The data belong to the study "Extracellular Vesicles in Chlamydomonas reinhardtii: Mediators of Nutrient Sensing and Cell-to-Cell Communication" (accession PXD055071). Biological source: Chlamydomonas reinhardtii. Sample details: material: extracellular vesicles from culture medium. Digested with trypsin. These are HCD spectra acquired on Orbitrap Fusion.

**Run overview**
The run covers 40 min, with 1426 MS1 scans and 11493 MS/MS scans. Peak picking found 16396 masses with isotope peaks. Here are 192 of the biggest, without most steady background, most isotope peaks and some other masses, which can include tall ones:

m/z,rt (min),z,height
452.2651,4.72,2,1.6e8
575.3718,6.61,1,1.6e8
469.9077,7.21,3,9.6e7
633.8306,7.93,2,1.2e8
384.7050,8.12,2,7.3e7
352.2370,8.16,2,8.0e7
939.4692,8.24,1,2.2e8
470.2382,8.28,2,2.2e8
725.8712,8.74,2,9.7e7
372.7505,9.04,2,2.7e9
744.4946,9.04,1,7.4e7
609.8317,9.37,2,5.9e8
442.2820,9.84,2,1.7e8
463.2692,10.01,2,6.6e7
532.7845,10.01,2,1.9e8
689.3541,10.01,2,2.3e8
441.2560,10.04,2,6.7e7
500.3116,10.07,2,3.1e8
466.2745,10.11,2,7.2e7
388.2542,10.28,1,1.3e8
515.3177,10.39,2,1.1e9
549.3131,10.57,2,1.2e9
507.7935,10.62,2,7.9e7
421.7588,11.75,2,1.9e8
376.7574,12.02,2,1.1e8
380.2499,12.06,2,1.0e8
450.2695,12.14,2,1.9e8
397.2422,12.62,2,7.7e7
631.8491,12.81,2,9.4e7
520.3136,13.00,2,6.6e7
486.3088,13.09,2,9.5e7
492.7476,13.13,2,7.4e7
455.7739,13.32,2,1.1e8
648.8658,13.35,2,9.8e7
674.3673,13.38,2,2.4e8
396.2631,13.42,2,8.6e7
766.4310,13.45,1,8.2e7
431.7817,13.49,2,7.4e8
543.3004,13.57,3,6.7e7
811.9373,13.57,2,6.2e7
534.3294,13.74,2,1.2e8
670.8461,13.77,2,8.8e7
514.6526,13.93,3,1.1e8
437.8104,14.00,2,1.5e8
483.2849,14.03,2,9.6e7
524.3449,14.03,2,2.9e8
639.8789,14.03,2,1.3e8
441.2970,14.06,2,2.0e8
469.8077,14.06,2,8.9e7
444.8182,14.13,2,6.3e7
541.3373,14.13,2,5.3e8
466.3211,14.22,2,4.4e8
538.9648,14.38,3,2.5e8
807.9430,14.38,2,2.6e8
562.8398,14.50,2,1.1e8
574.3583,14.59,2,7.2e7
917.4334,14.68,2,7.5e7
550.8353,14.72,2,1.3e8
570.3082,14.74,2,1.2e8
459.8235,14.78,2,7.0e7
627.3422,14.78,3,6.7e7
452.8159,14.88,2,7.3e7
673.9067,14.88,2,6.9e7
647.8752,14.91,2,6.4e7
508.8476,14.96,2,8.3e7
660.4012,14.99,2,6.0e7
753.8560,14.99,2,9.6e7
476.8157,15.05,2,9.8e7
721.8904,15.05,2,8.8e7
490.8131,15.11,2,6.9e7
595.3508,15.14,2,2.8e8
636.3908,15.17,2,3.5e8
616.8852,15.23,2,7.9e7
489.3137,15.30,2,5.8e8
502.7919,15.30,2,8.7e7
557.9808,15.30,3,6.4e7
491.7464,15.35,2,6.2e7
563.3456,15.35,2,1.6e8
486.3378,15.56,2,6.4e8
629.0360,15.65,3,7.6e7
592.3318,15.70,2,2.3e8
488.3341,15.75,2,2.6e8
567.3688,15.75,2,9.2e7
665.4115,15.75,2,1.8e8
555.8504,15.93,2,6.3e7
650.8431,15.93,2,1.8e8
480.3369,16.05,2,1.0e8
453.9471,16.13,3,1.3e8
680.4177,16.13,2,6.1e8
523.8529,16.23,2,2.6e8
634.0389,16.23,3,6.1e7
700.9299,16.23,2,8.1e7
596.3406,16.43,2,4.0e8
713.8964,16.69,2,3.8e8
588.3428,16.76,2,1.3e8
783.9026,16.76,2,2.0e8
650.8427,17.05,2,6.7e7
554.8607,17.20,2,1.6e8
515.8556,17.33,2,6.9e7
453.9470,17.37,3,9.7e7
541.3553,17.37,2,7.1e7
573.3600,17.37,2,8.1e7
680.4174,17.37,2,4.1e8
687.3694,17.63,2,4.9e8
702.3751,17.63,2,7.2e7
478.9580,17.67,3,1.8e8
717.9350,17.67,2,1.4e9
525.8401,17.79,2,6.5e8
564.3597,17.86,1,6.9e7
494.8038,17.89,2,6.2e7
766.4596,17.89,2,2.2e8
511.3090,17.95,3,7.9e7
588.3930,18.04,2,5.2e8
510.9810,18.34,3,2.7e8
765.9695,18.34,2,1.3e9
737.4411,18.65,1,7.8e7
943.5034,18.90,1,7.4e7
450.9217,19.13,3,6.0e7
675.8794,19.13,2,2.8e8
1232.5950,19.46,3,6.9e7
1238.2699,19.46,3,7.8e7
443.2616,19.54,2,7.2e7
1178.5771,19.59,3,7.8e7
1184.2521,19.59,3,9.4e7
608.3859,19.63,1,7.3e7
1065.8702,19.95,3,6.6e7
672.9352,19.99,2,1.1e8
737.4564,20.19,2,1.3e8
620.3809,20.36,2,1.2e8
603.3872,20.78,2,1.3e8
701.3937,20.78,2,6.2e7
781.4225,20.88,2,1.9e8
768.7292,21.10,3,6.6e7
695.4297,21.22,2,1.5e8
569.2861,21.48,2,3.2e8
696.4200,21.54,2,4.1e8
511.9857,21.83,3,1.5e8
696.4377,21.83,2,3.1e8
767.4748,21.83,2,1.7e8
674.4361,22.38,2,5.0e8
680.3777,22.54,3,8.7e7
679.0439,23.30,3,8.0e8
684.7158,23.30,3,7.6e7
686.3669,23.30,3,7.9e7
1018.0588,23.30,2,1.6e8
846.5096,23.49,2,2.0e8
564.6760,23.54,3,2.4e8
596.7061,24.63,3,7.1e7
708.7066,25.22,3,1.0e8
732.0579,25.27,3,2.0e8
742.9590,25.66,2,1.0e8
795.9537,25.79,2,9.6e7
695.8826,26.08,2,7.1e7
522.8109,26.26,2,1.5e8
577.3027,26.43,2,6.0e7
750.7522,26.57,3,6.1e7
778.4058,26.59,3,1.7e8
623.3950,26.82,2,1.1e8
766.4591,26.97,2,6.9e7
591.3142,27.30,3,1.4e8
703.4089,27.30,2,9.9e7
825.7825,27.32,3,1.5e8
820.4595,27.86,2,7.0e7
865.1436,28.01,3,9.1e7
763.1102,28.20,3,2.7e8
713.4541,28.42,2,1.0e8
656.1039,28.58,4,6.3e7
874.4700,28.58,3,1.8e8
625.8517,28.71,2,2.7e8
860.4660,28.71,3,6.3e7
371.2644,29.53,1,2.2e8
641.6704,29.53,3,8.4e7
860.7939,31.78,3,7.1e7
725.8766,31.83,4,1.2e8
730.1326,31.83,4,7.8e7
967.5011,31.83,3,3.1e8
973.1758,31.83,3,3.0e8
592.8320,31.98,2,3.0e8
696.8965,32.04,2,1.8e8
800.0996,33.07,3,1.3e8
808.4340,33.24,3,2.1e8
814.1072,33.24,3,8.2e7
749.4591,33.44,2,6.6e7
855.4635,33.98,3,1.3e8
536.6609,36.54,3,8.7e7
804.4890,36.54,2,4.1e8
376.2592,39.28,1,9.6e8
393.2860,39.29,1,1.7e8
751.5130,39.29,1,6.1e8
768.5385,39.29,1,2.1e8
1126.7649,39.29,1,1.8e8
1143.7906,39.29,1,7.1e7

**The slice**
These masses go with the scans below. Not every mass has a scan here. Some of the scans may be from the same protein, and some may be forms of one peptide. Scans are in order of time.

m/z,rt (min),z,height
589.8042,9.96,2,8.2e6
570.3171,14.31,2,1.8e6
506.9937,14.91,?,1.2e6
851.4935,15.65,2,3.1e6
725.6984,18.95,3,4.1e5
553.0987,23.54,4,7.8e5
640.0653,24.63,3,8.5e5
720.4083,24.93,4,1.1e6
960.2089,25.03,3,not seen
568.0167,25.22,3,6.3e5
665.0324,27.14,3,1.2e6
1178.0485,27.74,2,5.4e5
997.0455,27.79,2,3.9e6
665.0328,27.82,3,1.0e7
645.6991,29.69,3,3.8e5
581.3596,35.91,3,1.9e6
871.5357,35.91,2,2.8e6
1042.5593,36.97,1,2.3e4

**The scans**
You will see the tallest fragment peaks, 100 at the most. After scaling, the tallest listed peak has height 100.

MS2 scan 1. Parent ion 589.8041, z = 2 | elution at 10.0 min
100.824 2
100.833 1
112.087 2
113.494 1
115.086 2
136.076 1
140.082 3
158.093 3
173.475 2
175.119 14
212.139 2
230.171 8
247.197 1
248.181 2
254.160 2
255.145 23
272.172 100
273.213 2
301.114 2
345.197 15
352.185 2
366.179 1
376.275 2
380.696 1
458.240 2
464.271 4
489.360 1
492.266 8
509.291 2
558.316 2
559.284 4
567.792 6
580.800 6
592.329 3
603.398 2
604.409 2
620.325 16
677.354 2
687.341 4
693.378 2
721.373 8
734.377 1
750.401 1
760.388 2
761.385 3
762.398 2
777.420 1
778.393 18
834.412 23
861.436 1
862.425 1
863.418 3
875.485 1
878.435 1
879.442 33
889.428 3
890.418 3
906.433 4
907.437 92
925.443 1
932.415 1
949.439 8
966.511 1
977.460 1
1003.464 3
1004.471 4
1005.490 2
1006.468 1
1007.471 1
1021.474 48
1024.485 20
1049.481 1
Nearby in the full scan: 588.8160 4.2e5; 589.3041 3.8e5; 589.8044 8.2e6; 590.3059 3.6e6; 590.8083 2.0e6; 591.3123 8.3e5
Sequences that fit: {"(+229.16)-DFQTGEPR": "95%"}
From: RRM domain-containing protein (CHLRE_01g038650v5, A0A2K3E780)
Peak assignments: 272.172: y2, 907.437: b6, 879.442: a6, 255.145: y2-NH3, 834.412: y7, 778.393: b5, 620.325: b3, 345.197: b1, 175.119: y1, 721.373: b4, 230.171: cleaved tag, 492.266: b2, 580.800: prec-H2O^2, 559.284: y5, 464.271: a2, 687.341: y6, 592.329: a3, 158.093: y1-NH3, 890.418: b6-NH3, 889.428: b6-H2O, 254.160: y2-H2O, 760.388: b5-H2O, 458.240: y4, 112.087: immonium R-NH3, 693.378: a4, 750.401: a5

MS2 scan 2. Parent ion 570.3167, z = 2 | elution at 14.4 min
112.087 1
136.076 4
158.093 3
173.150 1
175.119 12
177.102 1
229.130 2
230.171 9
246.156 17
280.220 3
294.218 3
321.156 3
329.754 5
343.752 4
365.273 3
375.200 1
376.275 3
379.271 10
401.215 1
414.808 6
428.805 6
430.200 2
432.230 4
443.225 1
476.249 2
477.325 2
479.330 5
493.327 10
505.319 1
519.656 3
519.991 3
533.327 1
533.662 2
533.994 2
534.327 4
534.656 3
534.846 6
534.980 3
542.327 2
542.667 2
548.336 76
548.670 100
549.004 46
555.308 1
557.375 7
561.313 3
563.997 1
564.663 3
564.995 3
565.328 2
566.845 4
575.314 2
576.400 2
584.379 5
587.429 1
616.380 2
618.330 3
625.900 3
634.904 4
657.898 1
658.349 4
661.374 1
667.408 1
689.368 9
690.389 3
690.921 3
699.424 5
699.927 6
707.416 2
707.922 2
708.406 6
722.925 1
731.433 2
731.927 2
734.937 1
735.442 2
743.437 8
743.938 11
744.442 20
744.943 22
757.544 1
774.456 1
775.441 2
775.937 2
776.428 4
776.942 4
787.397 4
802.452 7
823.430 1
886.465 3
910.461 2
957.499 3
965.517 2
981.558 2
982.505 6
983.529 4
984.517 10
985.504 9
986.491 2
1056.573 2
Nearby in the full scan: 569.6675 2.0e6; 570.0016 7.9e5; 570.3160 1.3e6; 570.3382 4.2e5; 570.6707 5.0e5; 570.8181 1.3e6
Sequences that fit: {"(+229.16)-SDVSALYR": "85%"}
From: TIR domain-containing protein (CHLRE_01g054550v5, A0A2K3E8A0)
Peak assignments: 175.119: y1, 230.171: cleaved tag, 689.368: b5, 802.452: b6, 708.406: y6, 432.230: b2, 136.076: immonium Y, 690.389: y6-H2O, 158.093: y1-NH3, 561.313: prec-H2O^2, 618.330: b4, 321.156: y2-NH3, 965.517: b7, 661.374: a5, 823.430: y7, 774.456: a6, 112.087: immonium R-NH3

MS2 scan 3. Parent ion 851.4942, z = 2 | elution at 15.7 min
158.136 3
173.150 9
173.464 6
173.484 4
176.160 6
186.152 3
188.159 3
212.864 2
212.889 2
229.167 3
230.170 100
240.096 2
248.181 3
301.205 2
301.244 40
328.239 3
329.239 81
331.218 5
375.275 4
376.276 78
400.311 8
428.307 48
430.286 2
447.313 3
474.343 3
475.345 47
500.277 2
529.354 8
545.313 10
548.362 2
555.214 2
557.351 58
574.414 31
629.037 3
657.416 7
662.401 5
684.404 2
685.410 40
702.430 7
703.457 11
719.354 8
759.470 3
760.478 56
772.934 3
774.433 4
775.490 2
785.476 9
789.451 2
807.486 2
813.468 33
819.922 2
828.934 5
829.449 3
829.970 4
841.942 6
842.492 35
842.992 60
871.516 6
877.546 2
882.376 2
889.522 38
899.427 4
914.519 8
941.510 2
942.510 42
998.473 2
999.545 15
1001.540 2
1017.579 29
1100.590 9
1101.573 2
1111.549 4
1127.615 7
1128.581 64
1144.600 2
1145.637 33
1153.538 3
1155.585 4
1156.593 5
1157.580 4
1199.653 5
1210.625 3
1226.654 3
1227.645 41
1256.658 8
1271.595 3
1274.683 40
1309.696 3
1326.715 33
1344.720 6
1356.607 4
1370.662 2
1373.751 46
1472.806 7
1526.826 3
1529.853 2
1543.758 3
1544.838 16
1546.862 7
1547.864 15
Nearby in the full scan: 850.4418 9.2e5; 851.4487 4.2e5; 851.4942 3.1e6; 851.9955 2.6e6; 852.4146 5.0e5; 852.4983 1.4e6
Sequences that fit: {"(+229.16)-VVEQQEGEVVK(+229.16)": "99%"}
From: Uncharacterized protein (CHLRE_09g409350v5, A0A2K3DFI2)
Peak assignments: 230.170: cleaved tag, 329.239: b1, 376.276: y1, 1128.581: b8, 842.992: prec-H2O^2 M+1, 557.351: b3, 760.478: y5, 428.307: b2, 475.345: y2, 1373.751: y10, 942.510: b6, 1227.645: b9, 685.410: b4, 1274.683: y9, 301.244: a1, 889.522: y6, 842.492: prec-H2O^2, 1145.637: y8, 813.468: b5, 1326.715: b10, 574.414: y3, 1017.579: y7, 703.457: y4, 785.476: a5, 914.519: a6, 400.311: a2, 529.354: a3, 657.416: a4, 871.516: y6-H2O, 1199.653: a9, 1111.549: b8-NH3, 1309.696: b10-NH3, 1210.625: b9-NH3

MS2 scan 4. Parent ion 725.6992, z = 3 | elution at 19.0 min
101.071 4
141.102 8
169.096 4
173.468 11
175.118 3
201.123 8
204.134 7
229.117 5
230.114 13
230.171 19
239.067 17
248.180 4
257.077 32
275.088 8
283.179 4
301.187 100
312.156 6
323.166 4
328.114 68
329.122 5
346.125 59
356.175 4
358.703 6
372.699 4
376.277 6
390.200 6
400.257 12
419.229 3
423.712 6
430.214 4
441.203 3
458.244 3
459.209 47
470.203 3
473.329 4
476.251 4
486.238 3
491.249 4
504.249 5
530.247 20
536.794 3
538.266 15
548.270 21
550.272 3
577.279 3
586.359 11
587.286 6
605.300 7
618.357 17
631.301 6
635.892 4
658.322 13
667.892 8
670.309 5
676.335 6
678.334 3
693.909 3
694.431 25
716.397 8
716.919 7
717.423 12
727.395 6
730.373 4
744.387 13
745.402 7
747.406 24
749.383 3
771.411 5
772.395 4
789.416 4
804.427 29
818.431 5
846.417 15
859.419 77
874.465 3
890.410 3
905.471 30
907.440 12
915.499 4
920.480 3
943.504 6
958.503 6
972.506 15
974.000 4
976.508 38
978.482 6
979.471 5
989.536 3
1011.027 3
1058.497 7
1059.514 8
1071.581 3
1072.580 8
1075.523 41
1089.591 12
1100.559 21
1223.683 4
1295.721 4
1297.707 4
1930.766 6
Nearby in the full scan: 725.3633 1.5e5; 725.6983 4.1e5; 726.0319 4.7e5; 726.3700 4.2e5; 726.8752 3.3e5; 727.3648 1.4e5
Sequences that fit: {"(+229.16)-C(+57.02)TGPVDLQPAC(+57.02)C(+57.02)K(+229.16)PN": "99%"}
From: Pherophorin-C3 protein (CHLRE_06g278162v5, Q3HTK4)
Peak assignments: 859.419: b6, 1075.523: y7, 747.406: y4, 548.270: b3, 1100.559: b8, 230.171: cleaved tag, 846.417: int. PAC(+57.02)C(+57.02)K(+229.16), 972.506: b7, 538.266: y7^2, 230.114: y2, 744.387: b5, 907.440: y5, 716.397: a5, 1058.497: y7-NH3, 978.482: y6, 312.156: int. PVD, 390.200: b1, 491.249: b2, 730.373: y4-NH3, 101.071: immonium Q, 890.410: y5-NH3

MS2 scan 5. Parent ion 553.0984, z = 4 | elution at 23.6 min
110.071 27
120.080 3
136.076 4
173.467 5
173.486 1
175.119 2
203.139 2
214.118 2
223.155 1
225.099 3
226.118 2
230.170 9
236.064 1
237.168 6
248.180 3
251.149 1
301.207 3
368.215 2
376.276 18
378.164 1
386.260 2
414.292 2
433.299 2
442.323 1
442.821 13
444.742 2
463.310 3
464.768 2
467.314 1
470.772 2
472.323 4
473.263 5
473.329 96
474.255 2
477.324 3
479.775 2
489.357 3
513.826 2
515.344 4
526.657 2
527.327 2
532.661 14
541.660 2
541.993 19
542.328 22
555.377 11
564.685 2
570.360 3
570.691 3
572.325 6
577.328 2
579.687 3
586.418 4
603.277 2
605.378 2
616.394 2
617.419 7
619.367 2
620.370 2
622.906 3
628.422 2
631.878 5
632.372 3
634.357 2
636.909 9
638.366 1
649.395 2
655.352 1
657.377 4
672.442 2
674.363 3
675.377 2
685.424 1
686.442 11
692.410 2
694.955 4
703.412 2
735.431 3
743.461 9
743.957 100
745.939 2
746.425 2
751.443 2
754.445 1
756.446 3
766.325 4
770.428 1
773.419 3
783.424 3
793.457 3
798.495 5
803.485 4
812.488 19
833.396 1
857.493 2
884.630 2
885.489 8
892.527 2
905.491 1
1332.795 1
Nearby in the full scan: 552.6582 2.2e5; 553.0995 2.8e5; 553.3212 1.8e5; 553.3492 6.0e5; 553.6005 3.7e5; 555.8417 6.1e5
Sequences that fit: {"(+229.16)-AIIK(+229.16)PQYVDHIPK(+229.16)": "99%"}
From: Uncharacterized protein (CHLRE_09g409350v5, A0A2K3DFI2)
Peak assignments: 743.957: b9^2, 473.329: y2, 110.071: immonium H, 542.328: b10^3 M+1, 541.993: b10^3, 812.488: b10^2, 376.276: y1, 442.821: b4^2, 686.442: b8^2, 555.377: b6^2, 636.909: b7^2, 230.170: cleaved tag, 237.168: y2^2, 803.485: b10-H2O^2, 136.076: immonium Y, 586.418: y3, 579.687: b11^3, 301.207: b1, 603.277: int. PQYVD, 414.292: b2, 226.118: int. PQ, 884.630: b4, 251.149: int. HI, 223.155: int. HI-CO, 378.164: int. YVD

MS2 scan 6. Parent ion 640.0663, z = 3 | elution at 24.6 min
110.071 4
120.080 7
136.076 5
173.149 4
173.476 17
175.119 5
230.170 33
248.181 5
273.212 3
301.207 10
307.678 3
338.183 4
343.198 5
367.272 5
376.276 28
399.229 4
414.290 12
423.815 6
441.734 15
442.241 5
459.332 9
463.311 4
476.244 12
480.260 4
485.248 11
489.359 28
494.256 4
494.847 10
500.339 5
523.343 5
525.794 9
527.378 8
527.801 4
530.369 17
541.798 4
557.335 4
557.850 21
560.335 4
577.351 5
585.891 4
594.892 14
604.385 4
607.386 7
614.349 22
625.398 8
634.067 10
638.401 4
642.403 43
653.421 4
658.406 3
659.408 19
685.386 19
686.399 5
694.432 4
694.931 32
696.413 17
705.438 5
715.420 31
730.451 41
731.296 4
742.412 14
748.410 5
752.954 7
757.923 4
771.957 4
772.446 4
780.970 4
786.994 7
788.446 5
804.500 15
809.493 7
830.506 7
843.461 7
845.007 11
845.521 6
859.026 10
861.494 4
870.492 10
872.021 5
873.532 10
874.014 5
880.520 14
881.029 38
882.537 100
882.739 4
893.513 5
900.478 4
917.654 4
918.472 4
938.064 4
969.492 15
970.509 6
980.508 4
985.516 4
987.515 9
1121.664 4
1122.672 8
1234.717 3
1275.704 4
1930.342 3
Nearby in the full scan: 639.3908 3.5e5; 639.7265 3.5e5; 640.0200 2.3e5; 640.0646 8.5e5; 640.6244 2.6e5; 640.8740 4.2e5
Sequences that fit: {"(+229.16)-ALIN(+0.98)K(+229.16)DVTDLK(+229.16)": "99%"}
From: Pherophorin-C3 protein (CHLRE_06g278162v5, Q3HTK4)
Peak assignments: 642.403: b4, 230.170: cleaved tag, 715.420: b9^2, 376.276: y1, 489.359: y2, 557.850: b6^2, 696.413: y8^2, 804.500: y5, 414.290: b2, 634.067: prec-H2O^3, 301.207: b1, 527.378: b3, 752.954: y9^2, 809.493: y10^2, 607.386: b7^2, 705.438: y4, 500.339: b5^2, 604.385: y3, 771.957: b10^2, 273.212: a1

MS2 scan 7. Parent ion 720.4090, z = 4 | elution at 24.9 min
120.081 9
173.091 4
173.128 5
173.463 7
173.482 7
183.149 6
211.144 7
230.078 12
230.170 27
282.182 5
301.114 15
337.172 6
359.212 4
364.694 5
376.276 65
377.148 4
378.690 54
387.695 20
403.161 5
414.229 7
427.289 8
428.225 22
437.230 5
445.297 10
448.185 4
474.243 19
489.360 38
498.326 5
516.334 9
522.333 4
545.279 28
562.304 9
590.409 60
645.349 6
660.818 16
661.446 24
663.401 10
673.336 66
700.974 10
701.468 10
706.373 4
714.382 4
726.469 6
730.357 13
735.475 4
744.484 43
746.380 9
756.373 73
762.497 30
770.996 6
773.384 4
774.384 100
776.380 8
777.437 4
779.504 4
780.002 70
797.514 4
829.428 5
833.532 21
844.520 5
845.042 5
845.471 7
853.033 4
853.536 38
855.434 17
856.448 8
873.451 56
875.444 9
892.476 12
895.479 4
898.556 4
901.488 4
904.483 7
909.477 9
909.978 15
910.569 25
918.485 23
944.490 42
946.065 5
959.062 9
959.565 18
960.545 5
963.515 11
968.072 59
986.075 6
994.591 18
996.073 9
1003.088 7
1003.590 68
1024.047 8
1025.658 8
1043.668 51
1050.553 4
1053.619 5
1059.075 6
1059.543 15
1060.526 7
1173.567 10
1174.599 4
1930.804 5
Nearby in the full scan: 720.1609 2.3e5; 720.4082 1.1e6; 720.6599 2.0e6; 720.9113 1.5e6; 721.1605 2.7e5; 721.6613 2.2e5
Sequences that fit: {"(+229.16)-EDAQTVAN(+0.98)NFASK(+229.16)PLATATIK(+229.16)": "60%", "(+229.16)-EDAQTVANN(+0.98)FASK(+229.16)PLATATIK(+229.16)": "35%"}
From: Pherophorin domain-containing protein (CHLRE_06g254100v5, A0A2K3DM66)
Peak assignments, assuming the first: 774.384: b5, 756.373: b5-H2O, 780.002: y11^2, 1003.590: y15^2, 673.336: b4, 376.276: y1, 590.409: y3, 968.072: y14^2, 873.451: b6, 1043.668: y8, 744.484: y10^2, 944.490: b7, 853.536: y12^2, 489.360: y2, 762.497: y5, 545.279: b3, 230.170: cleaved tag, 661.446: y4, 918.485: b13^2, 833.532: y6, 474.243: b2, 959.565: y14-NH3^2, 994.591: y15-H2O^2, 909.978: b13-NH3^2, 301.114: int. AN(+0.98)N, 230.078: int. N(+0.98)N, 445.297: int. SK(+229.16), 663.401: int. FASK(+229.16), 700.974: y9^2, 1173.567: b9, 516.334: int. ASK(+229.16), 120.081: immonium F, 909.477: b13-H2O^2, 959.062: y14-H2O^2, 427.289: int. SK(+229.16)-H2O, 1025.658: y8-H2O, 211.144: int. PL, 770.996: y11-H2O^2, 183.149: int. PL-CO, 1059.075: b16^2, 282.182: int. PLA, 498.326: int. ASK(+229.16)-H2O, 377.148: int. N(+0.98)NF, 735.475: y10-H2O^2, 359.212: b1, 1050.553: b16-NH3^2, 448.185: int. AN(+0.98)NF, 173.091: int. AT, 522.333: y8^2

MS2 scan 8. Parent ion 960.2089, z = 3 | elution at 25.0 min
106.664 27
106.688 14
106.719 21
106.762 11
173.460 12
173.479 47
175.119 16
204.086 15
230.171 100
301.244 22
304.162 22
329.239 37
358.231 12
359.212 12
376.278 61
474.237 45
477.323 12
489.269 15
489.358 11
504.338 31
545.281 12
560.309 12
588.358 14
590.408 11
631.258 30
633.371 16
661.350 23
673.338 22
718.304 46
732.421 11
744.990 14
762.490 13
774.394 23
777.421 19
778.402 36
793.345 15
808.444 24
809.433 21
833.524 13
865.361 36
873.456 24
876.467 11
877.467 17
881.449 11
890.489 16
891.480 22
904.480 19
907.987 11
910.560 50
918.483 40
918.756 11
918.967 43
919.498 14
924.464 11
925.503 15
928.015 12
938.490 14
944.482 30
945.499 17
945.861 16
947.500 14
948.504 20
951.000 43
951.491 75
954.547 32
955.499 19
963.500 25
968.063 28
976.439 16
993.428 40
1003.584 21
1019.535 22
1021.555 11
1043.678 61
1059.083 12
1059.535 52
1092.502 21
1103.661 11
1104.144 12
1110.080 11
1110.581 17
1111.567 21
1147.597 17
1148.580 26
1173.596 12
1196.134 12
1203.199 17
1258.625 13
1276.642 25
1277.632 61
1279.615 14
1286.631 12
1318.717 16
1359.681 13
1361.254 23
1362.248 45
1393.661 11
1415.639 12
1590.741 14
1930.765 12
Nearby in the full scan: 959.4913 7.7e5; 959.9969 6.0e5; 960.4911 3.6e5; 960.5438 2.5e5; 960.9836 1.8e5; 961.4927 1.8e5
Sequences that fit: {"(+229.16)-EDAQTVAN(+0.98)NFASK(+229.16)PLATATIK(+229.16)": "98%"}
From: Pherophorin domain-containing protein (CHLRE_06g254100v5, A0A2K3DM66)
Peak assignments: 230.171: cleaved tag, 1043.678: y8, 376.278: y1, 1059.535: b8, 910.560: y13^2, 474.237: b2, 918.483: b13^2, 954.547: prec-NH3^3, 944.482: b7, 968.063: y14^2, 873.456: b6, 774.394: b5, 673.338: b4, 1003.584: y15^2, 1203.199: y19^2, 762.490: y5, 833.524: y6, 1059.083: b16^2, 545.281: b3, 359.212: b1, 590.408: y3, 1103.661: y17^2, 489.358: y2

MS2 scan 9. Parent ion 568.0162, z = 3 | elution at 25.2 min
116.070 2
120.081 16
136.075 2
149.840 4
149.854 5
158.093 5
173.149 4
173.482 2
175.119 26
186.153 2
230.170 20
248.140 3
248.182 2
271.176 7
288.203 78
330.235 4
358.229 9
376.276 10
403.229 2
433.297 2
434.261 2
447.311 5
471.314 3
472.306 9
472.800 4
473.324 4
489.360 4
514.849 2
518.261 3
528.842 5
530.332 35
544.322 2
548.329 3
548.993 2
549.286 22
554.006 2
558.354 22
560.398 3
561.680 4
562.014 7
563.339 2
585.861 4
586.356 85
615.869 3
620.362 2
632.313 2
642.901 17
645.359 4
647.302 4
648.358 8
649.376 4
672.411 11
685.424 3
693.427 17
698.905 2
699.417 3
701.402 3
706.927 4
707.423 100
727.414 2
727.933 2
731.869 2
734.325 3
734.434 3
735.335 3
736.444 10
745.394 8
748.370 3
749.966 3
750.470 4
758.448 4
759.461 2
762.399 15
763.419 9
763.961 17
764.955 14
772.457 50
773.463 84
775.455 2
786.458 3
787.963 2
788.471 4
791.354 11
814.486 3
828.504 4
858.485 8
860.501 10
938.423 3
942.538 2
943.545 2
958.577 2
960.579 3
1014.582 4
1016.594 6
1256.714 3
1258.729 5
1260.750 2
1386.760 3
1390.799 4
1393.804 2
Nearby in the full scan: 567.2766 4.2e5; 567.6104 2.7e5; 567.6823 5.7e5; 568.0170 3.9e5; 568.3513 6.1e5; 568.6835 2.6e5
Sequences that fit: {"(+229.16)-QLDK(+229.16)IDLELR via the M+1 peak": "99%"}
From: Phospholipid-transporting ATPase (CHLRE_12g536050v5, A0A2K3D566)
Peak assignments: 707.423: b8^2, 586.356: b6^2, 288.203: y2, 530.332: y4, 175.119: y1, 558.354: y7^2, 230.170: cleaved tag, 642.901: b7^2, 763.961: b9^2, 672.411: y9^2, 472.306: b4^2, 358.229: b1, 271.176: y2-NH3, 562.014: prec-NH3^3, 158.093: y1-NH3, 528.842: b5^2, 330.235: a1, 645.359: y5, 561.680: prec-H2O^3, 758.448: y6, 701.402: int. DK(+229.16)ID, 471.314: b2, 615.869: y8^2, 698.905: b8-NH3^2

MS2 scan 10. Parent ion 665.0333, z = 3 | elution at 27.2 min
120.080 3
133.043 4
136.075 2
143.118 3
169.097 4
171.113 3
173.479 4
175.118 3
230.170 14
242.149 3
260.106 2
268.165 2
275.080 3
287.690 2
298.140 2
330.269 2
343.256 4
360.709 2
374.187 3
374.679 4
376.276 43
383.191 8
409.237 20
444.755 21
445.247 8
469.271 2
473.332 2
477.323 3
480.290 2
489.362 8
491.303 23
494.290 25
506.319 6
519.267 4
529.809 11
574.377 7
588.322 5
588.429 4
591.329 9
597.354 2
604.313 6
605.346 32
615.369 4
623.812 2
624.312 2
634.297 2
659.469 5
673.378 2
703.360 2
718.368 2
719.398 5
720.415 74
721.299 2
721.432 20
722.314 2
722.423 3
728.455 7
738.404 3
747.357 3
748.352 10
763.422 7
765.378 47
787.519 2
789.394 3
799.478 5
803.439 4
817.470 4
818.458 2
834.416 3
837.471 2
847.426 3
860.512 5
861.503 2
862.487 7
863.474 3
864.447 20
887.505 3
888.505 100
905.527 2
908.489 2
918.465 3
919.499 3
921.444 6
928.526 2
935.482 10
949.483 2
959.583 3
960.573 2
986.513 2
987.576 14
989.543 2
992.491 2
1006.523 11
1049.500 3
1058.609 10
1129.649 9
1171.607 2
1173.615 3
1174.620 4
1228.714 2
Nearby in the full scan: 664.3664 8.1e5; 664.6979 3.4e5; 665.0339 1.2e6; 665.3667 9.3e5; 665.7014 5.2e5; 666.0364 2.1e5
Sequences that fit: {"(+229.16)-LYVDPAVAAVC(+57.02)NN(+0.98)K(+229.16)": "99%"}
From: Pherophorin-C3 protein (CHLRE_06g278162v5, Q3HTK4)
Peak assignments: 888.505: b6, 720.415: b4, 765.378: y4, 376.276: y1, 605.346: y3, 491.303: y2, 864.447: y5, 230.170: cleaved tag, 987.576: b7, 1006.523: y7, 748.352: y4-NH3, 935.482: y6, 1058.609: b8, 1129.649: b9, 383.191: y4^2, 506.319: b2, 860.512: a6, 588.322: y3-NH3, 817.470: b5, 374.679: y4-NH3^2, 133.043: immonium C(cam), 169.097: int. PA, 343.256: b1, 171.113: int. AV, 847.426: y5-NH3, 143.118: int. AV-CO, 959.583: a7, 918.465: y6-NH3, 242.149: int. AVA, 275.080: int. C(+57.02)N, 1228.714: b10, 136.075: immonium Y, 268.165: int. PAV, 260.106: int. VC(+57.02)

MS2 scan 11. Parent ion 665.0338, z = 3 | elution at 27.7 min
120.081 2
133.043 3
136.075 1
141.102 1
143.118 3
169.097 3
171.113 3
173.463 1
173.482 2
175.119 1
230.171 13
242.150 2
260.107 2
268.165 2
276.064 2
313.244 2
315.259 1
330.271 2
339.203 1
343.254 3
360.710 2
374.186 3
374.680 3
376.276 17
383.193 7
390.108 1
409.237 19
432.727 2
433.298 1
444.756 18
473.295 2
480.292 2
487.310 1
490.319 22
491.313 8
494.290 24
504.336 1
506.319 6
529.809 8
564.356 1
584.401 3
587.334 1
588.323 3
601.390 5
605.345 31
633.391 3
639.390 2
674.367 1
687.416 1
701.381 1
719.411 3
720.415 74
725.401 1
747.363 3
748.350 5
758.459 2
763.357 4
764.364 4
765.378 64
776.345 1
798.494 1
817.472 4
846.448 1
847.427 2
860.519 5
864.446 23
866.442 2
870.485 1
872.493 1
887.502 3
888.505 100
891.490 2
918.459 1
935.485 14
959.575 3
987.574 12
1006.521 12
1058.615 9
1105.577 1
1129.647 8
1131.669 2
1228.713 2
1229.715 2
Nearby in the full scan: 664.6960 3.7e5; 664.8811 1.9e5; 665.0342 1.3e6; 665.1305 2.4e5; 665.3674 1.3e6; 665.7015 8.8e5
The same precursor as scan 10. A modification may sit on another residue here, which would move the fragments between the two sites. The peaks in common include scan 10's b10, y1, y3, y4, y4^2, y5, y6 and y7.
Sequences that fit: {"(+229.16)-LYVDPAVAAVC(+57.02)N(+0.98)NK(+229.16)": "90%", "(+229.16)-LYVDPAVAAVC(+57.02)NN(+0.98)K(+229.16)": "10%"}
From: Pherophorin-C3 protein (CHLRE_06g278162v5, Q3HTK4)
Peak assignments, assuming the first: 888.505: b6, 720.415: b4, 765.378: y4, 605.345: y3, 864.446: y5, 490.319: y2, 376.276: y1, 935.485: y6, 230.171: cleaved tag, 987.574: b7, 1006.521: y7, 1058.615: b8, 1129.647: b9, 383.193: y4^2, 506.319: b2, 748.350: y4-NH3, 817.472: b5, 343.254: b1, 133.043: immonium C(cam), 171.113: int. AV, 588.323: y3-NH3, 143.118: int. AV-CO, 374.680: y4-NH3^2, 959.575: a7, 169.097: int. PA, 747.363: y4-H2O, 242.150: int. AVA, 276.064: int. C(+57.02)N(+0.98), 260.107: int. VC(+57.02), 268.165: int. PAV, 432.727: y5^2, 1229.715: b10 M+1, 473.295: y2-NH3, 847.427: y5-NH3, 1228.713: b10, 141.102: int. PA-CO, 918.459: y6-NH3, 587.334: y3-H2O, 315.259: a1, 339.203: int. PAVA, 136.075: immonium Y, 390.108: int. C(+57.02)N(+0.98)N

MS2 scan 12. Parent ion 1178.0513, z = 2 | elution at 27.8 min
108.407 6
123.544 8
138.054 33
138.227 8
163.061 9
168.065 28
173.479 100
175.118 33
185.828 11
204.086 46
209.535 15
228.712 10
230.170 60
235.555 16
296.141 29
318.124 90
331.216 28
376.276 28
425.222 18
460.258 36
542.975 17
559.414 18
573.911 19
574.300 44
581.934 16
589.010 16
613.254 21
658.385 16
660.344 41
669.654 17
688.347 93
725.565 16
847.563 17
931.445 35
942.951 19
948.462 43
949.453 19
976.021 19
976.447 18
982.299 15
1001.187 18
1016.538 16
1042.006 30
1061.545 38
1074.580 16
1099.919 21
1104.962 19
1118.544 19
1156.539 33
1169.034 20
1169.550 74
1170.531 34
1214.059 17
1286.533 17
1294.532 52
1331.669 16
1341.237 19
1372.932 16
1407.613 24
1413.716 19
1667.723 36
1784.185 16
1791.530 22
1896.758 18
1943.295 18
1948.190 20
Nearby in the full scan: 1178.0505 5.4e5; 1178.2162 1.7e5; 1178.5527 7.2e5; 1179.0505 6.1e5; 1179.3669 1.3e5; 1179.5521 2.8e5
Sequences that fit: {"(+229.16)-TENNPYLGFC(+57.02)YTSFQER": "90%"}
From: Uncharacterized protein (CHLRE_17g701700v5, A8IQB8)
Peak assignments: 688.347: b4, 1169.550: prec-NH3^2, 230.170: cleaved tag, 1294.532: y10, 574.300: b3, 948.462: b6, 660.344: a4, 1061.545: b7, 1667.723: y13, 460.258: b2, 931.445: b6-NH3, 175.118: y1, 331.216: b1, 1407.613: y11, 1169.034: prec-H2O^2, 1118.544: b8

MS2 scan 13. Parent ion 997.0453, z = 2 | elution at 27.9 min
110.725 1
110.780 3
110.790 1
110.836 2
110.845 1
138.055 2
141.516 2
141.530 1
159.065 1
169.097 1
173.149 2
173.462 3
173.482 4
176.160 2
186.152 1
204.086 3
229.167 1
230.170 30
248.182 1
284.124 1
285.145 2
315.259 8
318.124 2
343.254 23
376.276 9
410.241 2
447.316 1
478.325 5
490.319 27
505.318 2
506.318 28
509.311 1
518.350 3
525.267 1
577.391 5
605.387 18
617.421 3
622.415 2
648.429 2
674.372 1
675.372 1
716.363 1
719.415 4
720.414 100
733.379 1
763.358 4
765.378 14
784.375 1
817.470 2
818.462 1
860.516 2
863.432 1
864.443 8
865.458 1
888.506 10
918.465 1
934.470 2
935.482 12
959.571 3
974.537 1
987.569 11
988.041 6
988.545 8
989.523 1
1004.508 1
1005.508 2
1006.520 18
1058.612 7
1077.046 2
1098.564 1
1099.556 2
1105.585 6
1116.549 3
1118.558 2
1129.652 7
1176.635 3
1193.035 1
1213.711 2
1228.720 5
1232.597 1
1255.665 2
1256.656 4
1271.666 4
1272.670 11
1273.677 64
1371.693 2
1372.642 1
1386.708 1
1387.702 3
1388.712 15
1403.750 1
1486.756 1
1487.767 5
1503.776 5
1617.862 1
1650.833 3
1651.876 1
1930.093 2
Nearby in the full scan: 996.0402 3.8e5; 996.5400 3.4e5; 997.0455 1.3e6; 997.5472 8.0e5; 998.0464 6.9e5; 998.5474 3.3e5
Same neutral mass as scan 10, in a different charge state. A modification may sit on another residue here, which would move the fragments between the two sites. Recurring here: that scan's b8, b9, b10, y1, y4, y5, y6 and y7.
Sequences that fit: {"(+229.16)-LYVDPAVAAVC(+57.02)N(+0.98)NK(+229.16)": "99%"}
From: Pherophorin-C3 protein (CHLRE_06g278162v5, Q3HTK4)
Peak assignments: 720.414: b4, 1273.677: y10, 230.170: cleaved tag, 506.318: b2, 490.319: y2, 343.254: b1, 1006.520: y7, 605.387: b3, 1388.712: y11, 765.378: y4, 935.482: y6, 987.569: b7, 888.506: b6, 376.276: y1, 315.259: a1, 988.545: prec-NH3^2, 864.443: y5, 1058.612: b8, 1129.652: b9, 988.041: prec-H2O^2, 1105.585: y8, 1228.720: b10, 478.325: a2, 1503.776: b12, 1487.767: y12, 577.391: a3, 1256.656: y10-NH3, 959.571: a7, 1176.635: y9, 1650.833: y13, 817.470: b5, 1371.693: y11-NH3, 410.241: int. PAVAA, 509.311: int. PAVAAV, 1486.756: b12-NH3, 169.097: int. PA, 918.465: y6-NH3, 284.124: int. DPA

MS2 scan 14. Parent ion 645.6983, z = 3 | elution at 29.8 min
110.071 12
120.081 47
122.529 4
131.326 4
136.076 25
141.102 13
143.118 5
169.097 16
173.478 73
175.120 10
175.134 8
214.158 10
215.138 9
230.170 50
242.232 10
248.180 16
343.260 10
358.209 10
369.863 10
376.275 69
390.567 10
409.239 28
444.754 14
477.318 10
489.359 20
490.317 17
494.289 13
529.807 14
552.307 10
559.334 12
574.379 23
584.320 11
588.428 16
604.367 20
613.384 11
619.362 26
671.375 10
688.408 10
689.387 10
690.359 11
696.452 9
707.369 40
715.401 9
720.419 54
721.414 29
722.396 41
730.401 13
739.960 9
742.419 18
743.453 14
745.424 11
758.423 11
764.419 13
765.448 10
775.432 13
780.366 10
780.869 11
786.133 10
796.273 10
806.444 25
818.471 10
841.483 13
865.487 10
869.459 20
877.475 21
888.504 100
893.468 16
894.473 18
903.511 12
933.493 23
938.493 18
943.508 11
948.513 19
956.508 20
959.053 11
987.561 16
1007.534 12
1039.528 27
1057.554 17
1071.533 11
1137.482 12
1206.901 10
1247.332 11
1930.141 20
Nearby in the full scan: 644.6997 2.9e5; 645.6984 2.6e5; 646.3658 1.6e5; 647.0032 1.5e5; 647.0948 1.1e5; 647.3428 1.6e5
Compared with scan 13, this peptide measures about 58.00 Da lighter. The peaks in common include that scan's b1, b4, b6, b7, y1 and y2. Moved by the same mass: scan 13's y4 to 707.369, y5 to 806.444, y6 to 877.475, y7 to 948.513.
Sequences that fit: {"(+229.16)-LYVDPAVAAVCNNK(+229.16)": "99%"}
From: Pherophorin-C3 protein (CHLRE_06g278162v5, Q3HTK4)
Peak assignments: 888.504: b6, 376.275: y1, 720.419: b4, 230.170: cleaved tag, 707.369: y4, 136.076: immonium Y, 806.444: y5, 877.475: y6, 604.367: y3, 948.513: y7, 490.317: y2, 987.561: b7, 343.260: b1, 715.401: y12^2

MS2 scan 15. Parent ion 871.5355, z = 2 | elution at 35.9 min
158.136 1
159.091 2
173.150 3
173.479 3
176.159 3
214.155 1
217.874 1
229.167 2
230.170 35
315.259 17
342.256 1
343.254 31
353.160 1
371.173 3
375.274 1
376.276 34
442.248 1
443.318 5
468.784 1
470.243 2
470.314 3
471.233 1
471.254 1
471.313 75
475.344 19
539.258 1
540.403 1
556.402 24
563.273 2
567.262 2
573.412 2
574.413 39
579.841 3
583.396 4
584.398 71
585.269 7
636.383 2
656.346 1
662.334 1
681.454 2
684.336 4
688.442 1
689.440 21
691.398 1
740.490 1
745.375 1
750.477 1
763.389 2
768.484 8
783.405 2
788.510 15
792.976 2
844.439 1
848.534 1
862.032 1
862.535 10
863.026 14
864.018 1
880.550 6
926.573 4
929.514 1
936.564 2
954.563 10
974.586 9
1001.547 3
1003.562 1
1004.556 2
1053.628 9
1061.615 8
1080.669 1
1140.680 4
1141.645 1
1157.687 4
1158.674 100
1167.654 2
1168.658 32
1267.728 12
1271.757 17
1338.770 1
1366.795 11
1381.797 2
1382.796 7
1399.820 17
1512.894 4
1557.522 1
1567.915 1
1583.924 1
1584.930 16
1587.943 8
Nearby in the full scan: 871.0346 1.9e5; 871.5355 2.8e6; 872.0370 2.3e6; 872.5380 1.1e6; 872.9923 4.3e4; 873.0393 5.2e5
Sequences that fit: {"(+229.16)-IQLPSWVDVVK(+229.16)": "99%"}
From: Small ribosomal subunit protein eS19 (CHLRE_02g106600v5, A8I403)
Peak assignments: 1158.674: y8, 471.313: b2, 584.398: b3, 574.413: y3, 230.170: cleaved tag, 376.276: y1, 1168.658: b8, 343.254: b1, 556.402: a3, 689.440: y4, 475.344: y2, 1271.757: y9, 315.259: a1, 1399.820: y10, 788.510: y5, 863.026: prec-NH3^2, 1267.728: b9, 1366.795: b10, 862.535: prec-H2O^2, 954.563: b6, 1053.628: b7, 974.586: y6, 1061.615: y7, 768.484: b5, 1382.796: y10-NH3, 585.269: int. PSWVD, 443.318: a2, 926.573: a6, 684.336: int. PSWVDV, 371.173: int. PSW, 579.841: y8^2, 1381.797: y10-H2O, 636.383: y9^2, 681.454: b4, 470.243: int. PSWV, 159.091: immonium W, 740.490: a5, 750.477: b5-H2O, 1141.645: y8-NH3, 353.160: int. PSW-H2O

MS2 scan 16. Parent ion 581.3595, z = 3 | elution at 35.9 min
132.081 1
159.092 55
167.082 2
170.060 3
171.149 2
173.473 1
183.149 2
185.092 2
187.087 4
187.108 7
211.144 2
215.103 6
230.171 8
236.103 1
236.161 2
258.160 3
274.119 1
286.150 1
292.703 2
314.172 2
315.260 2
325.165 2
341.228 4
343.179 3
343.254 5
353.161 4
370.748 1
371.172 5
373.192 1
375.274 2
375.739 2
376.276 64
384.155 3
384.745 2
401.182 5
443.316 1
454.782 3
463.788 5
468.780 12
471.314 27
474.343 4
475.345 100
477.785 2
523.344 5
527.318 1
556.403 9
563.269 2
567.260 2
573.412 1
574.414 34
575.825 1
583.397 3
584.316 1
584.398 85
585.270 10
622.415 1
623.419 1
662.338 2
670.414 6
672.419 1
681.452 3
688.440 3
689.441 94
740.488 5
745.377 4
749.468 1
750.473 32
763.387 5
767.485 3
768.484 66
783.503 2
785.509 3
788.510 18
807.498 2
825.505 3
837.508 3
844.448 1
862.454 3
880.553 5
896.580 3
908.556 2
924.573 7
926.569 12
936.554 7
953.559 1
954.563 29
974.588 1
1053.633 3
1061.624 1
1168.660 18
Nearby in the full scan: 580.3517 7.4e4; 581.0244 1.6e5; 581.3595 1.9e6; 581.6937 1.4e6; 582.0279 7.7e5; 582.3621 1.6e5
Same neutral mass as scan 15, at another charge and at about the same time. Shared peaks include that scan's b8, y1, y2, y3, y4, y5, y6 and y7.
Sequences that fit: {"(+229.16)-IQLPSWVDVVK(+229.16)": "99%"}
From: Small ribosomal subunit protein eS19 (CHLRE_02g106600v5, A8I403)
Peak assignments: 475.345: y2, 689.441: y4, 584.398: b3, 768.484: b5, 376.276: y1, 159.092: immonium W, 574.414: y3, 750.473: b5-H2O, 954.563: b6, 471.314: b2, 1168.660: b8, 788.510: y5, 926.569: a6, 585.270: int. PSWVD, 556.403: a3, 230.171: cleaved tag, 187.108: int. VD-CO, 936.554: b6-H2O, 215.103: int. VD, 371.172: int. PSW, 343.254: b1, 740.488: a5, 401.182: int. WVD, 353.161: int. PSW-H2O, 1053.633: b7, 681.452: b4, 183.149: int. LP-CO, 185.092: int. PS, 314.172: int. VDV, 315.260: a1, 211.144: int. LP, 167.082: int. PS-H2O, 1061.624: y7, 274.119: int. SW, 672.419: y4-NH3, 974.588: y6, 443.316: a2

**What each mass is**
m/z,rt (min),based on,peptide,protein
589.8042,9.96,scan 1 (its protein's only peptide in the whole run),(+229.16)-DFQTGEPR,RRM domain-containing protein (A0A2K3E780) (rests on one peptide)
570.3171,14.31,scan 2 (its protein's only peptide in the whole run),(+229.16)-SDVSALYR,TIR domain-containing protein (A0A2K3E8A0) (rests on one peptide)
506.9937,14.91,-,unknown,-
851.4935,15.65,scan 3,(+229.16)-VVEQQEGEVVK(+229.16),Uncharacterized protein (A0A2K3DFI2)
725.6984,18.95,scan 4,(+229.16)-C(+57.02)TGPVDLQPAC(+57.02)C(+57.02)K(+229.16)PN,Pherophorin-C3 protein (Q3HTK4)
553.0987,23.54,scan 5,(+229.16)-AIIK(+229.16)PQYVDHIPK(+229.16),Uncharacterized protein (A0A2K3DFI2)
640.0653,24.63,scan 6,(+229.16)-ALIN(+0.98)K(+229.16)DVTDLK(+229.16),Pherophorin-C3 protein (Q3HTK4)
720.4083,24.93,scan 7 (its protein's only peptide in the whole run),(+229.16)-EDAQTVAN(+0.98)NFASK(+229.16)PLATATIK(+229.16) (site uncertain),Pherophorin domain-containing protein (A0A2K3DM66) (rests on one peptide)
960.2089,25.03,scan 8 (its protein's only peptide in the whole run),(+229.16)-EDAQTVAN(+0.98)NFASK(+229.16)PLATATIK(+229.16),Pherophorin domain-containing protein (A0A2K3DM66) (rests on one peptide)
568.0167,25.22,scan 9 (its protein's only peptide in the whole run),(+229.16)-QLDK(+229.16)IDLELR via the M+1 peak,Phospholipid-transporting ATPase (A0A2K3D566) (rests on one peptide)
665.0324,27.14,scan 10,(+229.16)-LYVDPAVAAVC(+57.02)NN(+0.98)K(+229.16),Pherophorin-C3 protein (Q3HTK4)
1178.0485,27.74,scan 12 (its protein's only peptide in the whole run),(+229.16)-TENNPYLGFC(+57.02)YTSFQER,Uncharacterized protein (A8IQB8) (rests on one peptide)
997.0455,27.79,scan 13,(+229.16)-LYVDPAVAAVC(+57.02)N(+0.98)NK(+229.16),Pherophorin-C3 protein (Q3HTK4)
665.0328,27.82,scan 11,(+229.16)-LYVDPAVAAVC(+57.02)N(+0.98)NK(+229.16) (site uncertain),Pherophorin-C3 protein (Q3HTK4)
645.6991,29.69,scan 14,(+229.16)-LYVDPAVAAVCNNK(+229.16),Pherophorin-C3 protein (Q3HTK4)
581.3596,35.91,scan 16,(+229.16)-IQLPSWVDVVK(+229.16),Small ribosomal subunit protein eS19 (A8I403)
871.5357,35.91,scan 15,(+229.16)-IQLPSWVDVVK(+229.16),Small ribosomal subunit protein eS19 (A8I403)
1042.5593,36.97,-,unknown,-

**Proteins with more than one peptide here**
- Scans 3 and 5: 2 peptides of Uncharacterized protein (CHLRE_09g409350v5, A0A2K3DFI2). These scans cover residues 176-188 and 343-353 of its 618 residues.
- Scans 4, 6, 10, 11, 13 and 14: 3 peptides of Pherophorin-C3 protein (CHLRE_06g278162v5, Q3HTK4). These scans cover residues 83-97, 116-126 and 317-330 of its 443 residues.